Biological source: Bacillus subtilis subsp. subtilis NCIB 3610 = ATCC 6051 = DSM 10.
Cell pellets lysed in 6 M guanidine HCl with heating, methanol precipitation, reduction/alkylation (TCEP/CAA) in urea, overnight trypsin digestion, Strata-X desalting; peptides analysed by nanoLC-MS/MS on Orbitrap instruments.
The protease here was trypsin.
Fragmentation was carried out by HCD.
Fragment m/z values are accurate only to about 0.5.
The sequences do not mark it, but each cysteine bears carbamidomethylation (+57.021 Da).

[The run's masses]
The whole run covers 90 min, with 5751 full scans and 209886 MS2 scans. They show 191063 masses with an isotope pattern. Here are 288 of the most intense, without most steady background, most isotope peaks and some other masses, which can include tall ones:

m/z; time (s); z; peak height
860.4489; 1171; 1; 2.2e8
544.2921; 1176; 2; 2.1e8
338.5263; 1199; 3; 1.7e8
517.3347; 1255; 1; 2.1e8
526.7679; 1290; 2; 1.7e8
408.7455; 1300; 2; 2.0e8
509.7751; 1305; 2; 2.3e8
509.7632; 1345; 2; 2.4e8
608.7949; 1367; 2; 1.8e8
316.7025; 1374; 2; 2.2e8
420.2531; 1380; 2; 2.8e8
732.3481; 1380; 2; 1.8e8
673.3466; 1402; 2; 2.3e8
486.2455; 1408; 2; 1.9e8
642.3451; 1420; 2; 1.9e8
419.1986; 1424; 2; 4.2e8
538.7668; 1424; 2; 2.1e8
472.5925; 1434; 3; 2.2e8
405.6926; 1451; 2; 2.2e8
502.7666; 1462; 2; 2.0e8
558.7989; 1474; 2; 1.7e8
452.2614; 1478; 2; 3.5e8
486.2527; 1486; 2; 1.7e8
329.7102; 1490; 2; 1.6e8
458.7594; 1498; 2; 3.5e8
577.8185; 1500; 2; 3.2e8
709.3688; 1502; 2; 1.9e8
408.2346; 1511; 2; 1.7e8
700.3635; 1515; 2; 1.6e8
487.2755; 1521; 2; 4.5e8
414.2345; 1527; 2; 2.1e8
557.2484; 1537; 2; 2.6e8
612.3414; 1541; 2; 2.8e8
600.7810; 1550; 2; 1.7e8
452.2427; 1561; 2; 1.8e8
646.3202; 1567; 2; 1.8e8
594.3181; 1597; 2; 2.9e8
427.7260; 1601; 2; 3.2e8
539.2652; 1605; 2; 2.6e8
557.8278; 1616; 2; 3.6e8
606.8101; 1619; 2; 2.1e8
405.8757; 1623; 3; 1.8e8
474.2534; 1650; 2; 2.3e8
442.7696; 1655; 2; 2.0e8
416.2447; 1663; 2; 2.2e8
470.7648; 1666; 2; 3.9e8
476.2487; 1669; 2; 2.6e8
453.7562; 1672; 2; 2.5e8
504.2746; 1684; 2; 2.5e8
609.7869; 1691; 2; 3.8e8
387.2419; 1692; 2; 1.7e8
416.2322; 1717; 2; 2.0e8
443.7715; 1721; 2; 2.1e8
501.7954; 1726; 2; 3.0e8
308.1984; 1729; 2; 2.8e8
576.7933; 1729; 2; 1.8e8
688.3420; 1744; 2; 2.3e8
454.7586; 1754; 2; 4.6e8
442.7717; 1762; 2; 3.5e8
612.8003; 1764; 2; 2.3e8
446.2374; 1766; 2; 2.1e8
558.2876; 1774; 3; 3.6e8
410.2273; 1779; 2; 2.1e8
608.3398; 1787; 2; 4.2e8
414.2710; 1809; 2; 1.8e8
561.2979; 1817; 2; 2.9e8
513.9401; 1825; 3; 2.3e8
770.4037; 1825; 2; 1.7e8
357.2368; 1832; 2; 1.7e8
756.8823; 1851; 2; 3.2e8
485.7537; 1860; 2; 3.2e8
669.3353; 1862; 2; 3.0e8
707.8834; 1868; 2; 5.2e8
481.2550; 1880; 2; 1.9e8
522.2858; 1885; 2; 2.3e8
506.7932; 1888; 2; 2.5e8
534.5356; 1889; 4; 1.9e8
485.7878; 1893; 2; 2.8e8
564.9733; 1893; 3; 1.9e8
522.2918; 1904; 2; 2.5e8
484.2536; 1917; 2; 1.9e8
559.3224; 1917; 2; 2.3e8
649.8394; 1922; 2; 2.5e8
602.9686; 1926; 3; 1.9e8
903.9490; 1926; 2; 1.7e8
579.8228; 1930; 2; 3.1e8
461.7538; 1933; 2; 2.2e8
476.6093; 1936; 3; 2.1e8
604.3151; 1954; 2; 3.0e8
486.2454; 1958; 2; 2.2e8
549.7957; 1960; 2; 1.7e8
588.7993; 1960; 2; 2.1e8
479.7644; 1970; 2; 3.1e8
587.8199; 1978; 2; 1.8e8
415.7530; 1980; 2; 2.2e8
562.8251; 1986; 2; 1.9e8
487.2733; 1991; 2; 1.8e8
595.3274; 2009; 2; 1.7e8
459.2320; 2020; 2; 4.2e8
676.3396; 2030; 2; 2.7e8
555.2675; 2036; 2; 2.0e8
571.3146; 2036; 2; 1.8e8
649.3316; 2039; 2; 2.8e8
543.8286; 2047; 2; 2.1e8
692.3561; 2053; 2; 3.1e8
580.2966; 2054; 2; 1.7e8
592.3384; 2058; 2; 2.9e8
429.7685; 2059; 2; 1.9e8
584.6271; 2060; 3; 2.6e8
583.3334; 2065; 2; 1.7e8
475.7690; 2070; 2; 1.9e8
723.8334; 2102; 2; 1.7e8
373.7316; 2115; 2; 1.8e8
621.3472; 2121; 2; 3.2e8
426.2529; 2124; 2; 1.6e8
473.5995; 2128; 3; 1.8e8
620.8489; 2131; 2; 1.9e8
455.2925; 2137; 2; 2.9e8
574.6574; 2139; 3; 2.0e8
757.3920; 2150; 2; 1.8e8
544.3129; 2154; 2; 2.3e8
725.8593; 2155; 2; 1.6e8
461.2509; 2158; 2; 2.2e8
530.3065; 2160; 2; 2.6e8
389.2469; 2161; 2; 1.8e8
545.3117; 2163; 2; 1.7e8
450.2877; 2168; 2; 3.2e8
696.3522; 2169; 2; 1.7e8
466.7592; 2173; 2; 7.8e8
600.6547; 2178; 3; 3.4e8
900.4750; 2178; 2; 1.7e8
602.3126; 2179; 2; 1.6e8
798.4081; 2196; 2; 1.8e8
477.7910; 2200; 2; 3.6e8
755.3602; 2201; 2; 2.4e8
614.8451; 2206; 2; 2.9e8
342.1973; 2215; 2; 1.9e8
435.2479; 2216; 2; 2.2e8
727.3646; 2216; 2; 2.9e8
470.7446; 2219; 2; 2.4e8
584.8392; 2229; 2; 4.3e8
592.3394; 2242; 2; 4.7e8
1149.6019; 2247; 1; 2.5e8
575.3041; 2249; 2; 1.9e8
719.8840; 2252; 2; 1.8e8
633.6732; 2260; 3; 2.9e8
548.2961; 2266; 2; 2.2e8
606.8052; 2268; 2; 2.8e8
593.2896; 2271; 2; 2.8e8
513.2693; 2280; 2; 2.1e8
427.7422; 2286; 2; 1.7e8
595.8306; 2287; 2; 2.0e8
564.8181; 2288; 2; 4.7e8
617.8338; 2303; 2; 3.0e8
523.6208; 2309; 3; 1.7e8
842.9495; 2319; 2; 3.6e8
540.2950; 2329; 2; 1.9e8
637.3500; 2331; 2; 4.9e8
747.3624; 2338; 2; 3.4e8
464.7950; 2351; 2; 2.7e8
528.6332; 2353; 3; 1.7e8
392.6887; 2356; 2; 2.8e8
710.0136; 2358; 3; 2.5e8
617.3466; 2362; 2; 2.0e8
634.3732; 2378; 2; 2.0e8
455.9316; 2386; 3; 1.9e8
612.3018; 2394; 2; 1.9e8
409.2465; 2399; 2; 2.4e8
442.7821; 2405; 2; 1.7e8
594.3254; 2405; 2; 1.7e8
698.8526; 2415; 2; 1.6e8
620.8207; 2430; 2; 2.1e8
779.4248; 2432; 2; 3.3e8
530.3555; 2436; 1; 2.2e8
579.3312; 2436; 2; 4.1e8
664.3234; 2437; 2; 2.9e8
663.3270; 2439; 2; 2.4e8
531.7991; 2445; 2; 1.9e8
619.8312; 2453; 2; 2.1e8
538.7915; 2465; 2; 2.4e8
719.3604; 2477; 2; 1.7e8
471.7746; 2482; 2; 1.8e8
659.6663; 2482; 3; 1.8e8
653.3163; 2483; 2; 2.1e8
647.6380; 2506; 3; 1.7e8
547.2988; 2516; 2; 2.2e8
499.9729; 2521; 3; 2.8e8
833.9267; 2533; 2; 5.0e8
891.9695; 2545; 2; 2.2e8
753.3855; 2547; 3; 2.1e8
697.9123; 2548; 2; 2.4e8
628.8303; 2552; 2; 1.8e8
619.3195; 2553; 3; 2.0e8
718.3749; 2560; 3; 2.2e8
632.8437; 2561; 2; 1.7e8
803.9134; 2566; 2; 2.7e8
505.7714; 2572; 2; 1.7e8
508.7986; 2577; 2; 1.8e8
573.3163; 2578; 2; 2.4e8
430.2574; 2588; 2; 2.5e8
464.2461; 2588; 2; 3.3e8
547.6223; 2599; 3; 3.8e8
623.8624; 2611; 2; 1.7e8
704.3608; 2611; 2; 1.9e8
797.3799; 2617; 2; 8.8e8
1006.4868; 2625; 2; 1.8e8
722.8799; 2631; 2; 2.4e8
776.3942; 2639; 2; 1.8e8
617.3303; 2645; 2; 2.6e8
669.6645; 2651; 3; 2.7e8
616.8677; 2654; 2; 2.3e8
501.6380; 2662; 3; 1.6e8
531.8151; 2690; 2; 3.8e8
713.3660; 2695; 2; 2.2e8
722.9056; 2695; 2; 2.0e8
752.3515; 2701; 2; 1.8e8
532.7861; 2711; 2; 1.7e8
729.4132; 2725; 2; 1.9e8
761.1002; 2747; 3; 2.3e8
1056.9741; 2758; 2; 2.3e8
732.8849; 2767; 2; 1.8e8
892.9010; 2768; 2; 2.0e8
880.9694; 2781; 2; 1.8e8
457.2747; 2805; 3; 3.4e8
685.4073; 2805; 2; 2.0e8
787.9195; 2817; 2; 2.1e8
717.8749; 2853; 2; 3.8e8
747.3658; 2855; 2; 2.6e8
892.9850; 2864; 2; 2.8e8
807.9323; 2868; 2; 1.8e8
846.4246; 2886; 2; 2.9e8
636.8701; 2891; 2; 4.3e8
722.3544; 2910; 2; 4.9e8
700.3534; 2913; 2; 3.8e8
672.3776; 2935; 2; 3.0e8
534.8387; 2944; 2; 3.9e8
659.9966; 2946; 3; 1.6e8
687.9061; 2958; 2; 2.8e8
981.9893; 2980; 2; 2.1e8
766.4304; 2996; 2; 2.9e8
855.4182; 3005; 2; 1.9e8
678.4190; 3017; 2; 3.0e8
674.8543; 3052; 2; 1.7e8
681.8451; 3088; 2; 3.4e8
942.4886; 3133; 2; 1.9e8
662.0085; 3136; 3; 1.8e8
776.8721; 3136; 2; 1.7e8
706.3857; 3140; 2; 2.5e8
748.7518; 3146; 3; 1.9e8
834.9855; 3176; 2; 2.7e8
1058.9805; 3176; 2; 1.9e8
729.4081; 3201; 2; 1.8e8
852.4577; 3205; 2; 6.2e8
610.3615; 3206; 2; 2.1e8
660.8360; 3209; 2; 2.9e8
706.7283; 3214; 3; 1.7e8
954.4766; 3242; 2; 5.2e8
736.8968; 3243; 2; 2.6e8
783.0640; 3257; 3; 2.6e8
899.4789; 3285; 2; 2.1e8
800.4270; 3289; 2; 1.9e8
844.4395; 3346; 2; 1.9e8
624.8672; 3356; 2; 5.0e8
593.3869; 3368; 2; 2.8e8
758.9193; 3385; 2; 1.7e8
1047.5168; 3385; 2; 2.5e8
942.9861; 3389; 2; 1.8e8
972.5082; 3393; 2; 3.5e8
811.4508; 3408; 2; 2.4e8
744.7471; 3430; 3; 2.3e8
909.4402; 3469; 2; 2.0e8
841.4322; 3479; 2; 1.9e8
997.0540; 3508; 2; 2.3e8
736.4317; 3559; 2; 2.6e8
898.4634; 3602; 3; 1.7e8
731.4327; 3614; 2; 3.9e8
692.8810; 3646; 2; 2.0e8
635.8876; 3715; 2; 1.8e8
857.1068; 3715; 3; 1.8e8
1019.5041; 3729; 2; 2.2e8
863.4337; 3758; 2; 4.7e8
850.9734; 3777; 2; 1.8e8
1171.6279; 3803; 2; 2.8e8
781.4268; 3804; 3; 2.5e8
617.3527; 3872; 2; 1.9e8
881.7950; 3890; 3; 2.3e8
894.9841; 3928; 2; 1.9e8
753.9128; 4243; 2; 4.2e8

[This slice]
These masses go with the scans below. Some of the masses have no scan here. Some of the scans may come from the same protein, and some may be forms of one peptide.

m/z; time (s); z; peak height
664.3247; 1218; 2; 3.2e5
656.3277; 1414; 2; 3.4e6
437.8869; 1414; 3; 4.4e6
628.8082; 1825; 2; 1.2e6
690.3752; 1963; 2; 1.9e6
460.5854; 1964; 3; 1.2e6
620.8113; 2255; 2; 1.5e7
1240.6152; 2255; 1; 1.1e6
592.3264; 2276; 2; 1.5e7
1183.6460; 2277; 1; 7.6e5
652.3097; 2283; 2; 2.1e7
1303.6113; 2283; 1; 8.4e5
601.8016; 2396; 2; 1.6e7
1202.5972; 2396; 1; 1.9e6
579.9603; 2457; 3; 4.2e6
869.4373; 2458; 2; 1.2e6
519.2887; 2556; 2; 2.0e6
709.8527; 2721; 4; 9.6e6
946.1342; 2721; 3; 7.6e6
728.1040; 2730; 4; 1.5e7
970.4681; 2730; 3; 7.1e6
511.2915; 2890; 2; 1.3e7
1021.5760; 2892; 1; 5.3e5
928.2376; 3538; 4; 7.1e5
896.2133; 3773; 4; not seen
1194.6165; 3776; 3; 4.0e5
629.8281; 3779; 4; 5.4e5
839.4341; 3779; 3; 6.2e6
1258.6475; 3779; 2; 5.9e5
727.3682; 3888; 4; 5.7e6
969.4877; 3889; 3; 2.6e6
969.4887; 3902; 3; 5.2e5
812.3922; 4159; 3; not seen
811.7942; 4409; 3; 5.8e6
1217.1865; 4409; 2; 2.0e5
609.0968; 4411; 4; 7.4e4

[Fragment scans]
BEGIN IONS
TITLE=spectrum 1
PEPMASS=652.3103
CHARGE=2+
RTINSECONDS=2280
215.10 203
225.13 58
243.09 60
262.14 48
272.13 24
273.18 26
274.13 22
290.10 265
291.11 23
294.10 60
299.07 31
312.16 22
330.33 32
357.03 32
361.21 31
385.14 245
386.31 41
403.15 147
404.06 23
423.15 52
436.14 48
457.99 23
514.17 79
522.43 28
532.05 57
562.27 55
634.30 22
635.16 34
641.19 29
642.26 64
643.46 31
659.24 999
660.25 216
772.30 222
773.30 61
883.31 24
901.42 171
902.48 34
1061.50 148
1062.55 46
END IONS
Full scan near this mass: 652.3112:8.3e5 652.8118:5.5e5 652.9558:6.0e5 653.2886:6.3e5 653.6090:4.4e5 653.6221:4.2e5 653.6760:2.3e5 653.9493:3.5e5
Proposed sequence: ELCELPSNWR (99%)
Source protein: Carbamoyl phosphate synthase pyrimidine-specific small chain (pyrAA, P25993)
Ions assigned:
m/z 659.24: y5+
m/z 385.14: b3-H2O+
m/z 772.30: y6+
m/z 660.25: y5+ 13C
m/z 215.10: a2+
m/z 901.42: y7+
m/z 1061.50: y8+
m/z 403.15: b3+
m/z 514.17: b4-H2O+
m/z 642.26: y5-NH3+
m/z 773.30: y6+ 13C
m/z 243.09: b2+
m/z 225.13: b2-H2O+
m/z 532.05: b4+
m/z 562.27: y4+
m/z 1062.55: y8+ 13C
m/z 386.31: b3-H2O+ 13C
m/z 902.48: y7+ 13C
m/z 361.21: y2+
m/z 641.19: y5-H2O+
m/z 883.31: y7-H2O+
m/z 404.06: b3+ 13C

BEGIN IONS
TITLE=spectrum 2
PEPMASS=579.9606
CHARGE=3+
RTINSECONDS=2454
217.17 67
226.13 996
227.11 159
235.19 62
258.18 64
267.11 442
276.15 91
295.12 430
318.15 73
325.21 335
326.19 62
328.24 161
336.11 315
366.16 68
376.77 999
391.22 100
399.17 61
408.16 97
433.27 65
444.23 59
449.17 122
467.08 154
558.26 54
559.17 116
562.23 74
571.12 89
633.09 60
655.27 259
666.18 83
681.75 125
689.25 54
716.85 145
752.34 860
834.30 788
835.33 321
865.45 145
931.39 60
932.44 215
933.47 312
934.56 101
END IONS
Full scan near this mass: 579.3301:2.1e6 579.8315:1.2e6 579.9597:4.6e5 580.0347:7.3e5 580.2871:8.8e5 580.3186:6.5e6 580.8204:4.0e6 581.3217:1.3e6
Proposed sequence: GTFASSDEDIEAVLKR (90%)
Source protein: Carbamoyl phosphate synthase pyrimidine-specific small chain (pyrAA, P25993)
Ions assigned:
m/z 716.85: y13++
m/z 681.75: y12++
m/z 276.15: b6++
m/z 666.18: b7+
m/z 258.18: y4++
m/z 399.17: y3-NH3+

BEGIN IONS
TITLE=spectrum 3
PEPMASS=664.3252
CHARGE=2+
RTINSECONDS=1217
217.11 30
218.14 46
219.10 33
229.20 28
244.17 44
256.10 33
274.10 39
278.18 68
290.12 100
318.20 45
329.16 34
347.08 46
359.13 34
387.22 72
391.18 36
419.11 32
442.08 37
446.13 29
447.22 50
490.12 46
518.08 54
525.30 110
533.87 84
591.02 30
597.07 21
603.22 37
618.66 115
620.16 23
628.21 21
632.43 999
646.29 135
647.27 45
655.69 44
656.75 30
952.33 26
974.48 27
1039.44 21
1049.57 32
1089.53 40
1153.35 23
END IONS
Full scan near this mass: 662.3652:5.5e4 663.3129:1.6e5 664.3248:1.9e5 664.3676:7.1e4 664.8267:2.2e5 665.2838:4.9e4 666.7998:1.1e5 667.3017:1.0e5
Proposed sequence: M(ox)NPPLRSPEDR (99%)
Source protein: Dihydroorotase (pyrC, P25995)
Ions assigned:
m/z 290.12: y2+
m/z 533.87: y9++
m/z 244.17: b2-H2O+
m/z 603.22: y5+
m/z 359.13: b3+
m/z 419.11: y3+
m/z 1049.57: y9-NH3+
m/z 591.02: y10++
m/z 1153.35: b10+

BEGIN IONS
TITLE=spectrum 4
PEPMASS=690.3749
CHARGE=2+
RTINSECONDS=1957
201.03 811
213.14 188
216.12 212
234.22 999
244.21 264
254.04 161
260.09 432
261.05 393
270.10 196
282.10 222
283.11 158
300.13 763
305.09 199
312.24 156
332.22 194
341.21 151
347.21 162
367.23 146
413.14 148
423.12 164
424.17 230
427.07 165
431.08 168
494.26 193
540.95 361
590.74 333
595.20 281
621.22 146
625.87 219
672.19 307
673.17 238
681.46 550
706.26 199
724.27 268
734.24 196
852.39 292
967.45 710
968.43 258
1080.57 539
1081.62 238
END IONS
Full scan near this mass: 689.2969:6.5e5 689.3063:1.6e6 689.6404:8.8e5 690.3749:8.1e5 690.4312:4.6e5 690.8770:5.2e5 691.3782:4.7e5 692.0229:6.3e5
Proposed sequence: EAVIDKETFLSK (99%)
Source protein: Dihydroorotase (pyrC, P25995)
Ions assigned:
m/z 234.22: y2+
m/z 201.03: b2+
m/z 300.13: b3+
m/z 967.45: y8+
m/z 681.46: prec-H2O++
m/z 1080.57: y9+
m/z 540.95: y9++
m/z 590.74: y10++
m/z 852.39: y7+
m/z 595.20: y5+
m/z 724.27: y6+
m/z 968.43: y8+ 13C
m/z 1081.62: y9+ 13C
m/z 282.10: b3-H2O+
m/z 625.87: y11++
m/z 216.12: y2-H2O+
m/z 494.26: y4+
m/z 347.21: y3+
m/z 413.14: b4+

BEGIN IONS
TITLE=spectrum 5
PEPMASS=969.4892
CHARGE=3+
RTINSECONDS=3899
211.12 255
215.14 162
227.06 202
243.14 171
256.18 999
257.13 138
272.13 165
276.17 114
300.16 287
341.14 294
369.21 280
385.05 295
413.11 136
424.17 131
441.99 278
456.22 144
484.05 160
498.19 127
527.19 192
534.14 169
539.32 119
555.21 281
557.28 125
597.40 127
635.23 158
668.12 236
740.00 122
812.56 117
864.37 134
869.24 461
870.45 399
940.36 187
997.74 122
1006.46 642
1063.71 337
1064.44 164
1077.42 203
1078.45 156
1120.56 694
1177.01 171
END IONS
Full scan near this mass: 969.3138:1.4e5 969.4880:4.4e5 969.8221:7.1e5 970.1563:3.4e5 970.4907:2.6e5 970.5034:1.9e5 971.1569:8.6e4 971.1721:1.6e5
Proposed sequence: AALIEGLLDGTIDFIATDHAPHTEEEK (99%)
Source protein: Dihydroorotase (pyrC, P25995)
Ions assigned:
m/z 256.18: b3+
m/z 1006.46: y18++
m/z 869.24: y7+
m/z 1063.71: y19++
m/z 341.14: a4+
m/z 555.21: b6+
m/z 369.21: b4+
m/z 1077.42: y9+
m/z 527.19: a6+
m/z 940.36: y8+
m/z 1177.01: y21++
m/z 534.14: y4+
m/z 635.23: y5+
m/z 1078.45: y9+ 13C
m/z 498.19: b5+
m/z 539.32: y9++
m/z 276.17: y2+

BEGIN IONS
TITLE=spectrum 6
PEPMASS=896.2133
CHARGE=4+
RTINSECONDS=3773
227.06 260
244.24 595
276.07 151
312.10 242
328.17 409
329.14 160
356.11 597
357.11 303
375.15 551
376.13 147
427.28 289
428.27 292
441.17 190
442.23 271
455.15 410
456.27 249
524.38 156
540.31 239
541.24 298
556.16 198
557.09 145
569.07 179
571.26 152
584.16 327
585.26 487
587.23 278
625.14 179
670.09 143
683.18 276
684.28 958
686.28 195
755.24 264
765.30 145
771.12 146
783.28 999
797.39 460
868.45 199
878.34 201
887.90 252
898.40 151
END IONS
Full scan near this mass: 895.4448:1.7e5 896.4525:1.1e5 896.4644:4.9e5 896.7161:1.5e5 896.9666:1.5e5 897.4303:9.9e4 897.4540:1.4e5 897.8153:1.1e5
Proposed sequence: CDVIVVPYNITAEEVLQLKPDGIMLSNGPGDPK (90%)
Source protein: Carbamoyl phosphate synthase pyrimidine-specific small chain (pyrAA, P25993)
Ions assigned:
m/z 783.28: b7+
m/z 684.28: y7+
m/z 244.24: y2+
m/z 375.15: b3+
m/z 587.23: b5+
m/z 227.06: y2-NH3+
m/z 686.28: b6+
m/z 276.07: b2+
m/z 376.13: b3+ 13C
m/z 771.12: y8+
m/z 765.30: b7-H2O+

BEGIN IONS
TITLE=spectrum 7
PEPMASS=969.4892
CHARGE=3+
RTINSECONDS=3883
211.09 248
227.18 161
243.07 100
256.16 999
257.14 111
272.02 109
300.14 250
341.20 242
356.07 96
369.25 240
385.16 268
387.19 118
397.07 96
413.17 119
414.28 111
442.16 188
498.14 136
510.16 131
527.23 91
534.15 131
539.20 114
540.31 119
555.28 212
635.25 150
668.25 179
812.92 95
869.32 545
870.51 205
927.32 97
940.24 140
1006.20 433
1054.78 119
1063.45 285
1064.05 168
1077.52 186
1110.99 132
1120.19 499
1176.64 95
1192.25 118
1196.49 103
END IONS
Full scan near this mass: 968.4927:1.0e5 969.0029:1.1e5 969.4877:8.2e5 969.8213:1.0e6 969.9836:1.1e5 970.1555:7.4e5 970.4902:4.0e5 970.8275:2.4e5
Same precursor as scan 5 and at about the same time. Recurring here: that scan's y5+, y7+, y8+, y9+, y9++, y18++, y19++ and y21++.
Proposed sequence: AALIEGLLDGTIDFIATDHAPHTEEEK (99%)
Source protein: Dihydroorotase (pyrC, P25995)
Ions assigned:
m/z 256.16: b3+
m/z 869.32: y7+
m/z 1120.19: y20++
m/z 1006.20: y18++
m/z 1063.45: y19++
m/z 341.20: a4+
m/z 369.25: b4+
m/z 555.28: b6+
m/z 1077.52: y9+
m/z 668.25: b7+
m/z 635.25: y5+
m/z 940.24: y8+
m/z 498.14: b5+
m/z 1110.99: y20-H2O++
m/z 534.15: y4+
m/z 1192.25: y10+
m/z 539.20: y9++
m/z 927.32: y16++
m/z 1176.64: y21++
m/z 812.92: y14++

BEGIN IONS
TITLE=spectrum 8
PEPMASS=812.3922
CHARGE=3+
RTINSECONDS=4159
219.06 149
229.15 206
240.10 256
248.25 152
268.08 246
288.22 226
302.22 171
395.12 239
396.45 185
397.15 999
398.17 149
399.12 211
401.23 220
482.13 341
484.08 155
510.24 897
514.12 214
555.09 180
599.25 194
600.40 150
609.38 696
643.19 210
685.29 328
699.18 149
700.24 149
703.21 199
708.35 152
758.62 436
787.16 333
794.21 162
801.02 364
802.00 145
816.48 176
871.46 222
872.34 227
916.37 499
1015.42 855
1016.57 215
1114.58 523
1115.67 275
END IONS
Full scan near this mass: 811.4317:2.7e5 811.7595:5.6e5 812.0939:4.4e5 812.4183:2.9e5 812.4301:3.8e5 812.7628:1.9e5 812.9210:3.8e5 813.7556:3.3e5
Proposed sequence: no confident match

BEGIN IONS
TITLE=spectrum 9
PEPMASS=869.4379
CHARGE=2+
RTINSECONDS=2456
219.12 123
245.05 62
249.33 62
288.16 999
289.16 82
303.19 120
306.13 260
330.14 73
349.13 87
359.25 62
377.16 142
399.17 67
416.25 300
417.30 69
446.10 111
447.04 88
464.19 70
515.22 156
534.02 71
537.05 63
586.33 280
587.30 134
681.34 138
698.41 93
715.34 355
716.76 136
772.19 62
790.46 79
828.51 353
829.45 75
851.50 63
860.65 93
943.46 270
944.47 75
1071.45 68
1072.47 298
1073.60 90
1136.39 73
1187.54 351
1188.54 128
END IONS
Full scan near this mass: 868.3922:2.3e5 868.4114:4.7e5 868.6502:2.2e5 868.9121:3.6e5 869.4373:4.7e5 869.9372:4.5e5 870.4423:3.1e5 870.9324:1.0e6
Proposed sequence: GTFASSDEDIEAVLKR (99%)
Source protein: Carbamoyl phosphate synthase pyrimidine-specific small chain (pyrAA, P25993)
Ions assigned:
m/z 288.16: b3-H2O+
m/z 715.34: y6+
m/z 828.51: y7+
m/z 1187.54: y10+
m/z 416.25: y3+
m/z 1072.47: y9+
m/z 586.33: y5+
m/z 943.46: y8+
m/z 306.13: b3+
m/z 515.22: y4+
m/z 377.16: b4+
m/z 681.34: y12++
m/z 716.76: y13++
m/z 587.30: y5+ 13C
m/z 1188.54: y10+ 13C
m/z 303.19: y2+
m/z 446.10: b5-H2O+
m/z 860.65: prec-H2O++
m/z 698.41: y6-NH3+
m/z 1073.60: y9+ 13C
m/z 349.13: a4+
m/z 790.46: y14++
m/z 829.45: y7+ 13C
m/z 944.47: y8+ 13C
m/z 464.19: b5+
m/z 417.30: y3+ 13C
m/z 399.17: y3-NH3+
m/z 359.25: b4-H2O+

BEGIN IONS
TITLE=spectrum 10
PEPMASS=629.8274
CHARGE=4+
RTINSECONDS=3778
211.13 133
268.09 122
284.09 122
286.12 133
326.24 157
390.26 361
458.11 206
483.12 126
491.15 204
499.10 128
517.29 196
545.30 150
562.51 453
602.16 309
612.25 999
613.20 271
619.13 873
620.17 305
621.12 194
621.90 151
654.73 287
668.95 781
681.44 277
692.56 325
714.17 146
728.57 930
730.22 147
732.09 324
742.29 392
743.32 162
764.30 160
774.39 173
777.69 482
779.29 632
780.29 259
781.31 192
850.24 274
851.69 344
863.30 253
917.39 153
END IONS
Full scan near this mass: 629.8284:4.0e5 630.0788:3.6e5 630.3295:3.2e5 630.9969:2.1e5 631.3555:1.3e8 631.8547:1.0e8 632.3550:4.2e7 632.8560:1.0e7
Proposed sequence: VPLFGICLGHQLFALACGANTEK (90%)
Source protein: Carbamoyl phosphate synthase pyrimidine-specific small chain (pyrAA, P25993)
Ions assigned:
m/z 612.25: b11++
m/z 619.13: y6+
m/z 779.29: y7+
m/z 777.69: b14++
m/z 742.29: b13++
m/z 390.26: y7++
m/z 620.17: y6+ 13C
m/z 850.24: y8+
m/z 491.15: y4+

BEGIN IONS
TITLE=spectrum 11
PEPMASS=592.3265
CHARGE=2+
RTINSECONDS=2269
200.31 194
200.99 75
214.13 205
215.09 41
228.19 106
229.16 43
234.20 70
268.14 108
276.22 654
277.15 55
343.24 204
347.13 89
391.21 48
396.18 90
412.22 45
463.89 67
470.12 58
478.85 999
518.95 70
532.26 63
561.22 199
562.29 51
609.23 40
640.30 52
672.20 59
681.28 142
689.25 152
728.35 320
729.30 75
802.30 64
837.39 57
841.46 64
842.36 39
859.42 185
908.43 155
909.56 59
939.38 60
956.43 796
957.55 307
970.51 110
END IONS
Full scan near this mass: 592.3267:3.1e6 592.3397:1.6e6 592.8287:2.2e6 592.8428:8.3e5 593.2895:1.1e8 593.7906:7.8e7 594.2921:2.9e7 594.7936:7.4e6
Proposed sequence: NIPGLQGIDTR (99%)
Source protein: Carbamoyl phosphate synthase pyrimidine-specific small chain (pyrAA, P25993)
Ions assigned:
m/z 478.85: y9++
m/z 956.43: y9+
m/z 276.22: y2+
m/z 957.55: y9+ 13C
m/z 561.22: y5+
m/z 859.42: y8+
m/z 908.43: b9+
m/z 689.25: y6+
m/z 228.19: b2+
m/z 841.46: y8-H2O+
m/z 802.30: y7+
m/z 939.38: y9-NH3+
m/z 672.20: y6-NH3+
m/z 909.56: b9+ 13C
m/z 562.29: y5+ 13C
m/z 391.21: y3+

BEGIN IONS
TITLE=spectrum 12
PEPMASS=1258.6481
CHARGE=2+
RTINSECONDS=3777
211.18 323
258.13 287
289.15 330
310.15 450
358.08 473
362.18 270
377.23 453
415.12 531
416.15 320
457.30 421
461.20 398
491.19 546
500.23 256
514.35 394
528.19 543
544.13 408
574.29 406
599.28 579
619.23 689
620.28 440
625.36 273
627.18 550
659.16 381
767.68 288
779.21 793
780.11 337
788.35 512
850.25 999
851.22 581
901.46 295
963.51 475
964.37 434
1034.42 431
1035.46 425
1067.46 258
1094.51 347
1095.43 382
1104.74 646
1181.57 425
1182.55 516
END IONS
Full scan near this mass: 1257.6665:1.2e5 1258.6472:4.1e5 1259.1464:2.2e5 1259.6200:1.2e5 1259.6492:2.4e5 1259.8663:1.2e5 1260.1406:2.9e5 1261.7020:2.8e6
Same neutral mass as scan 10, at another charge and at about the same time. The peaks in common include scan 10's y4+, y6+, y7+ and y8+.
Proposed sequence: VPLFGICLGHQLFALACGANTEK (99%)
Source protein: Carbamoyl phosphate synthase pyrimidine-specific small chain (pyrAA, P25993)
Ions assigned:
m/z 850.25: y8+
m/z 779.21: y7+
m/z 619.23: y6+
m/z 851.22: y8+ 13C
m/z 627.18: b6+
m/z 491.19: y4+
m/z 963.51: y9+
m/z 377.23: y3+
m/z 310.15: b3+
m/z 1034.42: y10+
m/z 1181.57: y11+
m/z 457.30: b4+
m/z 514.35: b5+
m/z 1094.51: b10+
m/z 780.11: y7+ 13C
m/z 258.13: y2-H2O+

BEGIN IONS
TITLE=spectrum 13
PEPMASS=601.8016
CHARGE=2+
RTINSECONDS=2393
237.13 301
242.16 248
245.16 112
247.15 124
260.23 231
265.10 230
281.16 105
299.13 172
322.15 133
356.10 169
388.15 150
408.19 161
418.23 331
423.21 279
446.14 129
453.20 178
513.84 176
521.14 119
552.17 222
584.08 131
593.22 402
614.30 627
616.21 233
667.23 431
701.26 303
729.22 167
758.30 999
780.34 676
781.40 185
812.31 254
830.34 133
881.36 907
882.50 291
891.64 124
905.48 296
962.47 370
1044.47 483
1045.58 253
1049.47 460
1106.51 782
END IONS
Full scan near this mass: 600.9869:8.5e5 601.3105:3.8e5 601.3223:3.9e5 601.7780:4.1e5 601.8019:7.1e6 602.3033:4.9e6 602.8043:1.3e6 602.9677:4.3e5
Proposed sequence: SAYTLDEYLK (99%)
Source protein: Carbamoyl phosphate synthase pyrimidine-specific small chain (pyrAA, P25993)
Ions assigned:
m/z 881.36: y7+
m/z 780.34: y6+
m/z 1044.47: y8+
m/z 667.23: y5+
m/z 593.22: prec-H2O++
m/z 882.50: y7+ 13C
m/z 423.21: y3+ or b4+
m/z 1045.58: y8+ 13C
m/z 242.16: y2-H2O+
m/z 260.23: y2+
m/z 552.17: y4+
m/z 781.40: y6+ 13C
m/z 513.84: y8-H2O++
m/z 322.15: b3+

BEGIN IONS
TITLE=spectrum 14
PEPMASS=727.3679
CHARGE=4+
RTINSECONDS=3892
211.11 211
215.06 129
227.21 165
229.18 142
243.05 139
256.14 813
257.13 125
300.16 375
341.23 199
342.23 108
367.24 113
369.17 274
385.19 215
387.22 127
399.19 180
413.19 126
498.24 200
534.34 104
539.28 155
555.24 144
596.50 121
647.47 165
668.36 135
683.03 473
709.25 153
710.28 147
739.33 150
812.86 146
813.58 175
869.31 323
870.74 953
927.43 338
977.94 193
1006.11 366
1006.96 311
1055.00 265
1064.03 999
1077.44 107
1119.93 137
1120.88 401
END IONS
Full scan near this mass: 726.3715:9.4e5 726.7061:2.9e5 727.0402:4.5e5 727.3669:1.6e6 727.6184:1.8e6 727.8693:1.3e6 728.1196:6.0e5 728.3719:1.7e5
Same neutral mass as scan 5, in a different charge state and at about the same time. The peaks in common include that scan's b4+, b5+, b6+, y4+, y7+, y9+, y9++ and y18++.
Proposed sequence: AALIEGLLDGTIDFIATDHAPHTEEEK (99%)
Source protein: Dihydroorotase (pyrC, P25995)
Ions assigned:
m/z 870.74: y15++
m/z 256.14: b3+
m/z 683.03: y12++
m/z 1006.11: y18++
m/z 927.43: y16++
m/z 869.31: y7+
m/z 369.17: b4+
m/z 498.24: b5+
m/z 341.23: a4+
m/z 977.94: y17++
m/z 647.47: y11++
m/z 539.28: y9++
m/z 709.25: y19+++
m/z 739.33: y13++
m/z 812.86: y14++
m/z 555.24: b6+
m/z 1119.93: y20++
m/z 668.36: b7+
m/z 1077.44: y9+
m/z 534.34: y4+

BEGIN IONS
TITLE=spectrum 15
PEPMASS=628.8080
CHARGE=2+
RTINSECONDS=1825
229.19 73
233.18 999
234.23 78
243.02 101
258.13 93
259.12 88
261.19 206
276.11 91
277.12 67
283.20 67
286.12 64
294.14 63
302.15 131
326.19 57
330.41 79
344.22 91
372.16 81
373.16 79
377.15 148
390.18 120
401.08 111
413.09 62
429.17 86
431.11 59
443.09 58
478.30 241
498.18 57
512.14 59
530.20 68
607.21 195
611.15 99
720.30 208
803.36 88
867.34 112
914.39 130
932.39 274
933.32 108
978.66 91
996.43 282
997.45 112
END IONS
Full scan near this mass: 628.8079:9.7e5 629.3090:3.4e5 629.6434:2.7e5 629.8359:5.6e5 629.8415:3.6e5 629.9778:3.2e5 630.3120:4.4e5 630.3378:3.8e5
Proposed sequence: FIEM(ox)IETTEK (99%)
Source protein: Carbamoyl phosphate synthase pyrimidine-specific small chain (pyrAA, P25993)
Ions assigned:
m/z 233.18: a2+
m/z 996.43: y8+
m/z 478.30: y4+
m/z 720.30: y6+
m/z 261.19: b2+
m/z 607.21: y5+
m/z 377.15: y3+
m/z 390.18: b3+
m/z 997.45: y8+ 13C
m/z 867.34: y7+
m/z 243.02: b2-H2O+
m/z 258.13: y2-H2O+
m/z 276.11: y2+
m/z 372.16: b3-H2O+

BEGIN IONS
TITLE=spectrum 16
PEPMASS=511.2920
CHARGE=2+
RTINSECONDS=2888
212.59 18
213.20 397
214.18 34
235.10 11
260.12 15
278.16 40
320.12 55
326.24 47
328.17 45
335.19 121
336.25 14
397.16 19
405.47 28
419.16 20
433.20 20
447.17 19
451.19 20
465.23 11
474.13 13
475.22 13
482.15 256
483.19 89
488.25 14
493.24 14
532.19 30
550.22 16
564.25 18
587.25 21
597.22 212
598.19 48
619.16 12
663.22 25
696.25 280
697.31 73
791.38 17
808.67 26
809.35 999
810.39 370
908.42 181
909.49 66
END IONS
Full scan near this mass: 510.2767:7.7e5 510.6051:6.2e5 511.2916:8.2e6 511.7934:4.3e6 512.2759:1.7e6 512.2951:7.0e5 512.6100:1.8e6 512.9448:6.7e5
Proposed sequence: IVLVDFGMK (99%)
Source protein: Carbamoyl phosphate synthase pyrimidine-specific small chain (pyrAA, P25993)
Ions assigned:
m/z 809.35: y7+
m/z 213.20: b2+
m/z 810.39: y7+ 13C
m/z 696.25: y6+
m/z 482.15: y4+
m/z 597.22: y5+
m/z 908.42: y8+
m/z 335.19: y3+
m/z 483.19: y4+ 13C
m/z 697.31: y6+ 13C
m/z 909.49: y8+ 13C
m/z 598.19: y5+ 13C
m/z 326.24: b3+
m/z 278.16: y2+
m/z 405.47: y7++

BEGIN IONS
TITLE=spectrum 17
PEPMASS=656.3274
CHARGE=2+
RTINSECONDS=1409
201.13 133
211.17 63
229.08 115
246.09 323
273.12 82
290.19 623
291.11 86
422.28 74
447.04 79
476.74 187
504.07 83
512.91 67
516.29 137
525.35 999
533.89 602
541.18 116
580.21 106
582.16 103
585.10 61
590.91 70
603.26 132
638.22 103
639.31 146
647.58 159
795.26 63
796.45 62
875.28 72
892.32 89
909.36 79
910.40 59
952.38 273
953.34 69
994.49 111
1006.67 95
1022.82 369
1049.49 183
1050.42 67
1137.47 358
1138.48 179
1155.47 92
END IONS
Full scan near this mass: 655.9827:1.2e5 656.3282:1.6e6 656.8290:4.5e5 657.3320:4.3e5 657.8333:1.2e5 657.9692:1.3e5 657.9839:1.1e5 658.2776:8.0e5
Against scan 3, the neutral mass is about 16.00 Da lighter. The peaks in common include that scan's y2+, y5+, y9++ and y10++. Moved by the same mass: that scan's b10+ to 1137.47.
Proposed sequence: MNPPLRSPEDR (99%)
Source protein: Dihydroorotase (pyrC, P25995)
Ions assigned:
m/z 290.19: y2+
m/z 533.89: y9++
m/z 1137.47: b10+
m/z 246.09: b2+
m/z 1049.49: y9-NH3+
m/z 1138.48: b10+ 13C
m/z 647.58: prec-H2O++
m/z 516.29: y4+
m/z 603.26: y5+
m/z 229.08: b2-NH3+
m/z 994.49: a9+
m/z 273.12: y2-NH3+
m/z 422.28: b4-H2O+
m/z 590.91: y10++
m/z 1050.42: y9-NH3+ 13C
m/z 796.45: b7+

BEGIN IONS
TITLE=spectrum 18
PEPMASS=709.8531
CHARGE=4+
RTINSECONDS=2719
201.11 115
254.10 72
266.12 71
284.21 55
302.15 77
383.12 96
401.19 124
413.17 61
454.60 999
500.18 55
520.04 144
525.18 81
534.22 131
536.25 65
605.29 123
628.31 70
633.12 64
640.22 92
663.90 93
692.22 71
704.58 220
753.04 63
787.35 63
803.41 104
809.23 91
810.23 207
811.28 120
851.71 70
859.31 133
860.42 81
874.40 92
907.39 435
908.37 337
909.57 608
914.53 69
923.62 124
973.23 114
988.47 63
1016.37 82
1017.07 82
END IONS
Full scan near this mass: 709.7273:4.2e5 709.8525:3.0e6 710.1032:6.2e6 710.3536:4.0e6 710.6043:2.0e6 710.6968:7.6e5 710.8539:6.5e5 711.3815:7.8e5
Proposed sequence: VTAEVSPHHLLLCDEDIPGLDTNYK (90%)
Source protein: Dihydroorotase (pyrC, P25995)
Ions assigned:
m/z 454.60: y8++
m/z 907.39: y8+
m/z 810.23: y7+
m/z 401.19: b4+
m/z 811.28: y7+ 13C
m/z 201.11: b2+
m/z 803.41: b8-H2O+
m/z 383.12: b4-H2O+
m/z 874.40: y15-H2O++
m/z 640.22: y5+
m/z 525.18: y4+
m/z 254.10: b3-H2O+
m/z 536.25: b10++
m/z 787.35: b14++
m/z 500.18: b5+

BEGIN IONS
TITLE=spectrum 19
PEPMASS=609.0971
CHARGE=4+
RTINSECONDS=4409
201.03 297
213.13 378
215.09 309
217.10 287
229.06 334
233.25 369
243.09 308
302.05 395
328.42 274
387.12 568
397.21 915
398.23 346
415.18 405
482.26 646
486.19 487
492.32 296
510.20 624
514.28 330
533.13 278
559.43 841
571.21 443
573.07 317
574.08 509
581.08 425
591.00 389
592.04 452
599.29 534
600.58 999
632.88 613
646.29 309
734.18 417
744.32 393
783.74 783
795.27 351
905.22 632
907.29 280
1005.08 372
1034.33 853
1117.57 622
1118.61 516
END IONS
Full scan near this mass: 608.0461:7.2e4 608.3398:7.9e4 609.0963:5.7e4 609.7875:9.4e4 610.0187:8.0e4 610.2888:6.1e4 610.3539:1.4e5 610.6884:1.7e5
Proposed sequence: LAPFGIVGLETAFPLLYTHFVK (90%)
Source protein: Dihydroorotase (pyrC, P25995)
Ions assigned:
m/z 559.43: y9++
m/z 783.74: y13++
m/z 1117.57: y9+
m/z 599.29: b6+
m/z 1118.61: y9+ 13C
m/z 486.19: b5+
m/z 907.29: y7+

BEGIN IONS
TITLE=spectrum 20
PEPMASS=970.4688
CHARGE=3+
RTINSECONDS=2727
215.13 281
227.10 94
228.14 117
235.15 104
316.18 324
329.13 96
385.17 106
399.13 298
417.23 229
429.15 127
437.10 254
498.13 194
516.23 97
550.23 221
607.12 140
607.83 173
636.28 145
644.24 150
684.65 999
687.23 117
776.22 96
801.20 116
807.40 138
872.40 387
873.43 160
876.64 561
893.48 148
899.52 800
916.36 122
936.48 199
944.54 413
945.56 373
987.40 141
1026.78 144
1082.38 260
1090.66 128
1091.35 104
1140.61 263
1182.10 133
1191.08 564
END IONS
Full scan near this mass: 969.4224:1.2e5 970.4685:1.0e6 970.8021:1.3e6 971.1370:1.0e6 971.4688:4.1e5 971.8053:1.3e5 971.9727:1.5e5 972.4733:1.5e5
Proposed sequence: TLPAFTVQYHPEASPGPEDANHLFDR (99%)
Source protein: Carbamoyl phosphate synthase pyrimidine-specific small chain (pyrAA, P25993)
Ions assigned:
m/z 684.65: y18+++ or y12++
m/z 899.52: y24+++
m/z 876.64: y16++
m/z 944.54: y17++
m/z 872.40: y7+
m/z 316.18: b6++
m/z 215.13: b2+
m/z 437.10: y3+
m/z 550.23: y4+
m/z 873.43: y7+ 13C
m/z 1026.78: y18++
m/z 987.40: y8+
m/z 1090.66: y19++
m/z 687.23: y5+
m/z 801.20: y6+

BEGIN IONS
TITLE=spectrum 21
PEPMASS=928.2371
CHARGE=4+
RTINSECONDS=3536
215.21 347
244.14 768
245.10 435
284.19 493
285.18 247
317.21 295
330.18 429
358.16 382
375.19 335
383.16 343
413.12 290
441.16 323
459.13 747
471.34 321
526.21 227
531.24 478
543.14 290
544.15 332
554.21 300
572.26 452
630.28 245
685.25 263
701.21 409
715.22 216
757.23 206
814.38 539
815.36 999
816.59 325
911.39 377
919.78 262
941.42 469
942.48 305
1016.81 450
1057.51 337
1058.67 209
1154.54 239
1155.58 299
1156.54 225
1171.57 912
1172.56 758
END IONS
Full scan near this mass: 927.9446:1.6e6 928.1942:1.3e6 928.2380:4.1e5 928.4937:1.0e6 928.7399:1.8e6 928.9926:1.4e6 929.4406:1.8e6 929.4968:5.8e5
Proposed sequence: unknown

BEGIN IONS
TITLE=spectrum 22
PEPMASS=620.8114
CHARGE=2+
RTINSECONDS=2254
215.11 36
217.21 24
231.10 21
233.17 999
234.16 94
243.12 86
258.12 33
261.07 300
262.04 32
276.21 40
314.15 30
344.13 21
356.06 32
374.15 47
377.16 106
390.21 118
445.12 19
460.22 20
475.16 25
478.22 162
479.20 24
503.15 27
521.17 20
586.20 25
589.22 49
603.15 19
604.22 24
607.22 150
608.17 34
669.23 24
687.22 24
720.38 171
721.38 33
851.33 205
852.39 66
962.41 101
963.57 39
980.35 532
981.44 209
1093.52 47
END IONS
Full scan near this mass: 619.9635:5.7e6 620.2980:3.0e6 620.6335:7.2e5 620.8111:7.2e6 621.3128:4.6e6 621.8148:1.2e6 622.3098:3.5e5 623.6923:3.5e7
Relative to scan 15, the neutral mass is about 15.99 Da lighter. Recurring here: scan 15's b2+, b3+, y2+, y3+, y4+, y5+ and y6+. Shifted by that mass: that scan's y7+ to 851.33, y8+ to 980.35.
Proposed sequence: FIEMIETTEK (99%)
Source protein: Carbamoyl phosphate synthase pyrimidine-specific small chain (pyrAA, P25993)
Ions assigned:
m/z 233.17: a2+
m/z 980.35: y8+
m/z 261.07: b2+
m/z 981.44: y8+ 13C
m/z 851.33: y7+
m/z 720.38: y6+
m/z 478.22: y4+
m/z 607.22: y5+
m/z 390.21: b3+
m/z 377.16: y3+
m/z 962.41: y8-H2O+
m/z 243.12: b2-H2O+
m/z 852.39: y7+ 13C
m/z 589.22: y5-H2O+
m/z 1093.52: y9+
m/z 276.21: y2+
m/z 963.57: y8-H2O+ 13C
m/z 608.17: y5+ 13C
m/z 258.12: y2-H2O+
m/z 721.38: y6+ 13C
m/z 503.15: b4-H2O+
m/z 479.20: y4+ 13C
m/z 460.22: y4-H2O+
m/z 521.17: b4+

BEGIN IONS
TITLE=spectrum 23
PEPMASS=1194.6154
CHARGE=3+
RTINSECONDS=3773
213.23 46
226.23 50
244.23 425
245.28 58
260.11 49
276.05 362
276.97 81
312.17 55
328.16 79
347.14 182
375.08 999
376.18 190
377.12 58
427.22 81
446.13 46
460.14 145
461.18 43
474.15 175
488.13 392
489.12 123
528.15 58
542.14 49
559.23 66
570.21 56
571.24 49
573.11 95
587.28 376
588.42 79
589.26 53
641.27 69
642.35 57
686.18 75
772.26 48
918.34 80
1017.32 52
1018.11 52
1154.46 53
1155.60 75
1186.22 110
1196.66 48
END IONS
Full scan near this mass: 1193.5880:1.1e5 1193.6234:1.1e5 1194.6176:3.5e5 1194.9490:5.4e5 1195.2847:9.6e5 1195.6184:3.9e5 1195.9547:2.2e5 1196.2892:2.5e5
Same neutral mass as scan 6, in a different charge state and at about the same time. Shared peaks include scan 6's b2+, b3+, b5+, b6+ and y2+.
Proposed sequence: CDVIVVPYNITAEEVLQLKPDGIMLSNGPGDPK (90%)
Source protein: Carbamoyl phosphate synthase pyrimidine-specific small chain (pyrAA, P25993)
Ions assigned:
m/z 375.08: b3+
m/z 244.23: y2+
m/z 488.13: b4+
m/z 587.28: b5+
m/z 276.05: b2+
m/z 376.18: b3+ 13C
m/z 347.14: a3+
m/z 460.14: a4+
m/z 489.12: b4+ 13C
m/z 588.42: b5+ 13C
m/z 686.18: b6+
m/z 1155.60: b10-H2O+
m/z 559.23: a5+
m/z 570.21: y6+
m/z 1154.46: y22++

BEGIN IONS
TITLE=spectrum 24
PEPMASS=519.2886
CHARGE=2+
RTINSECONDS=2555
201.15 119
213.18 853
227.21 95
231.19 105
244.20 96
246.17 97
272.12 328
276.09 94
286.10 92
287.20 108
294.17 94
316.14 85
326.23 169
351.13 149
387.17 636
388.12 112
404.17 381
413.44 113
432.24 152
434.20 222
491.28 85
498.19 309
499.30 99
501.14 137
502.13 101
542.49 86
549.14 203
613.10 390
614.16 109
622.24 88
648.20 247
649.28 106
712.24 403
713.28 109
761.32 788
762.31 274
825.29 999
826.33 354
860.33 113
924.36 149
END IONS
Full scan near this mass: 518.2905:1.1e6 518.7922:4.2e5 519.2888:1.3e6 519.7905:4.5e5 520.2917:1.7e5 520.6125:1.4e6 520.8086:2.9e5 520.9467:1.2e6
Compared with scan 16, this peptide measures about 15.99 Da heavier. Recurring here: scan 16's b2+ and b3+. Shifted by that mass: scan 16's y2+ to 294.17, y3+ to 351.13, y4+ to 498.19, y5+ to 613.10, y6+ to 712.24.
Proposed sequence: IVLVDFGM(ox)K (99%)
Source protein: Carbamoyl phosphate synthase pyrimidine-specific small chain (pyrAA, P25993)
Ions assigned:
m/z 825.29: y7+
m/z 213.18: b2+
m/z 712.24: y6+
m/z 613.10: y5+
m/z 826.33: y7+ 13C
m/z 498.19: y4+
m/z 326.23: b3+
m/z 351.13: y3+
m/z 924.36: y8+
m/z 413.44: y7++
m/z 614.16: y5+ 13C
m/z 713.28: y6+ 13C
m/z 499.30: y4+ 13C
m/z 276.09: y2-H2O+
m/z 294.17: y2+

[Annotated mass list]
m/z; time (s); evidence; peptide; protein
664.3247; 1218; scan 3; M(ox)NPPLRSPEDR; pyrC
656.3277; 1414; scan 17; MNPPLRSPEDR; pyrC
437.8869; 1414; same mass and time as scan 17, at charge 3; MNPPLRSPEDR; pyrC
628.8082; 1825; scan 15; FIEM(ox)IETTEK; pyrAA
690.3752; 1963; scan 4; EAVIDKETFLSK; pyrC
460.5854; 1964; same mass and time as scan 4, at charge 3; EAVIDKETFLSK; pyrC
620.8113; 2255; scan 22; FIEMIETTEK; pyrAA
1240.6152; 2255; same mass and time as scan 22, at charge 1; FIEMIETTEK; pyrAA
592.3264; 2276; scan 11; NIPGLQGIDTR; pyrAA
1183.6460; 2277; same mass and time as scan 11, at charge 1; NIPGLQGIDTR; pyrAA
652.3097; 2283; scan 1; ELCELPSNWR; pyrAA
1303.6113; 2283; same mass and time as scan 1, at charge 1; ELCELPSNWR; pyrAA
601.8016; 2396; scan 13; SAYTLDEYLK; pyrAA
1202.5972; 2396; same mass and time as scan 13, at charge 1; SAYTLDEYLK; pyrAA
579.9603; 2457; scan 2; GTFASSDEDIEAVLKR; pyrAA
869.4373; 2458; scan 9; GTFASSDEDIEAVLKR; pyrAA
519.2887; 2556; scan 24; IVLVDFGM(ox)K; pyrAA
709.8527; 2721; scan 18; VTAEVSPHHLLLCDEDIPGLDTNYK; pyrC
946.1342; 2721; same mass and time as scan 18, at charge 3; VTAEVSPHHLLLCDEDIPGLDTNYK; pyrC
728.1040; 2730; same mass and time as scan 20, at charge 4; TLPAFTVQYHPEASPGPEDANHLFDR; pyrAA
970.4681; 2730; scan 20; TLPAFTVQYHPEASPGPEDANHLFDR; pyrAA
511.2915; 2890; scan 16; IVLVDFGMK; pyrAA
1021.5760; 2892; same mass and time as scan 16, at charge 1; IVLVDFGMK; pyrAA
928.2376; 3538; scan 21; unknown; -
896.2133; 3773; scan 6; CDVIVVPYNITAEEVLQLKPDGIMLSNGPGDPK; pyrAA
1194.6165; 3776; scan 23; CDVIVVPYNITAEEVLQLKPDGIMLSNGPGDPK; pyrAA
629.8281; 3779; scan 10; VPLFGICLGHQLFALACGANTEK; pyrAA
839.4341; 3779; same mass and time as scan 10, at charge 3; VPLFGICLGHQLFALACGANTEK; pyrAA
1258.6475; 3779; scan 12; VPLFGICLGHQLFALACGANTEK; pyrAA
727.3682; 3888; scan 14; AALIEGLLDGTIDFIATDHAPHTEEEK; pyrC
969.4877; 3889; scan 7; AALIEGLLDGTIDFIATDHAPHTEEEK; pyrC
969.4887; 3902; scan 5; AALIEGLLDGTIDFIATDHAPHTEEEK; pyrC
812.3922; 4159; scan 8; unknown; -
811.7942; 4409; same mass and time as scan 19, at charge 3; LAPFGIVGLETAFPLLYTHFVK; pyrC
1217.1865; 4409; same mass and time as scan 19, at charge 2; LAPFGIVGLETAFPLLYTHFVK; pyrC
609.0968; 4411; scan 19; LAPFGIVGLETAFPLLYTHFVK; pyrC

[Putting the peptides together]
- Scans 1, 2, 6, 9, 10, 11, 12, 13, 15, 16, 20, 22, 23 and 24: 9 peptides of Carbamoyl phosphate synthase pyrimidine-specific small chain (pyrAA, P25993). These scans cover residues 82-101, 104-114, 128-143, 172-180, 192-224, 240-262 and 320-355 of its 364 residues.
- Scans 3, 4, 5, 7, 14, 17, 18 and 19: 5 peptides of Dihydroorotase (pyrC, P25995). These scans cover residues 251-313, 319-340 and 384-395 of its 428 residues.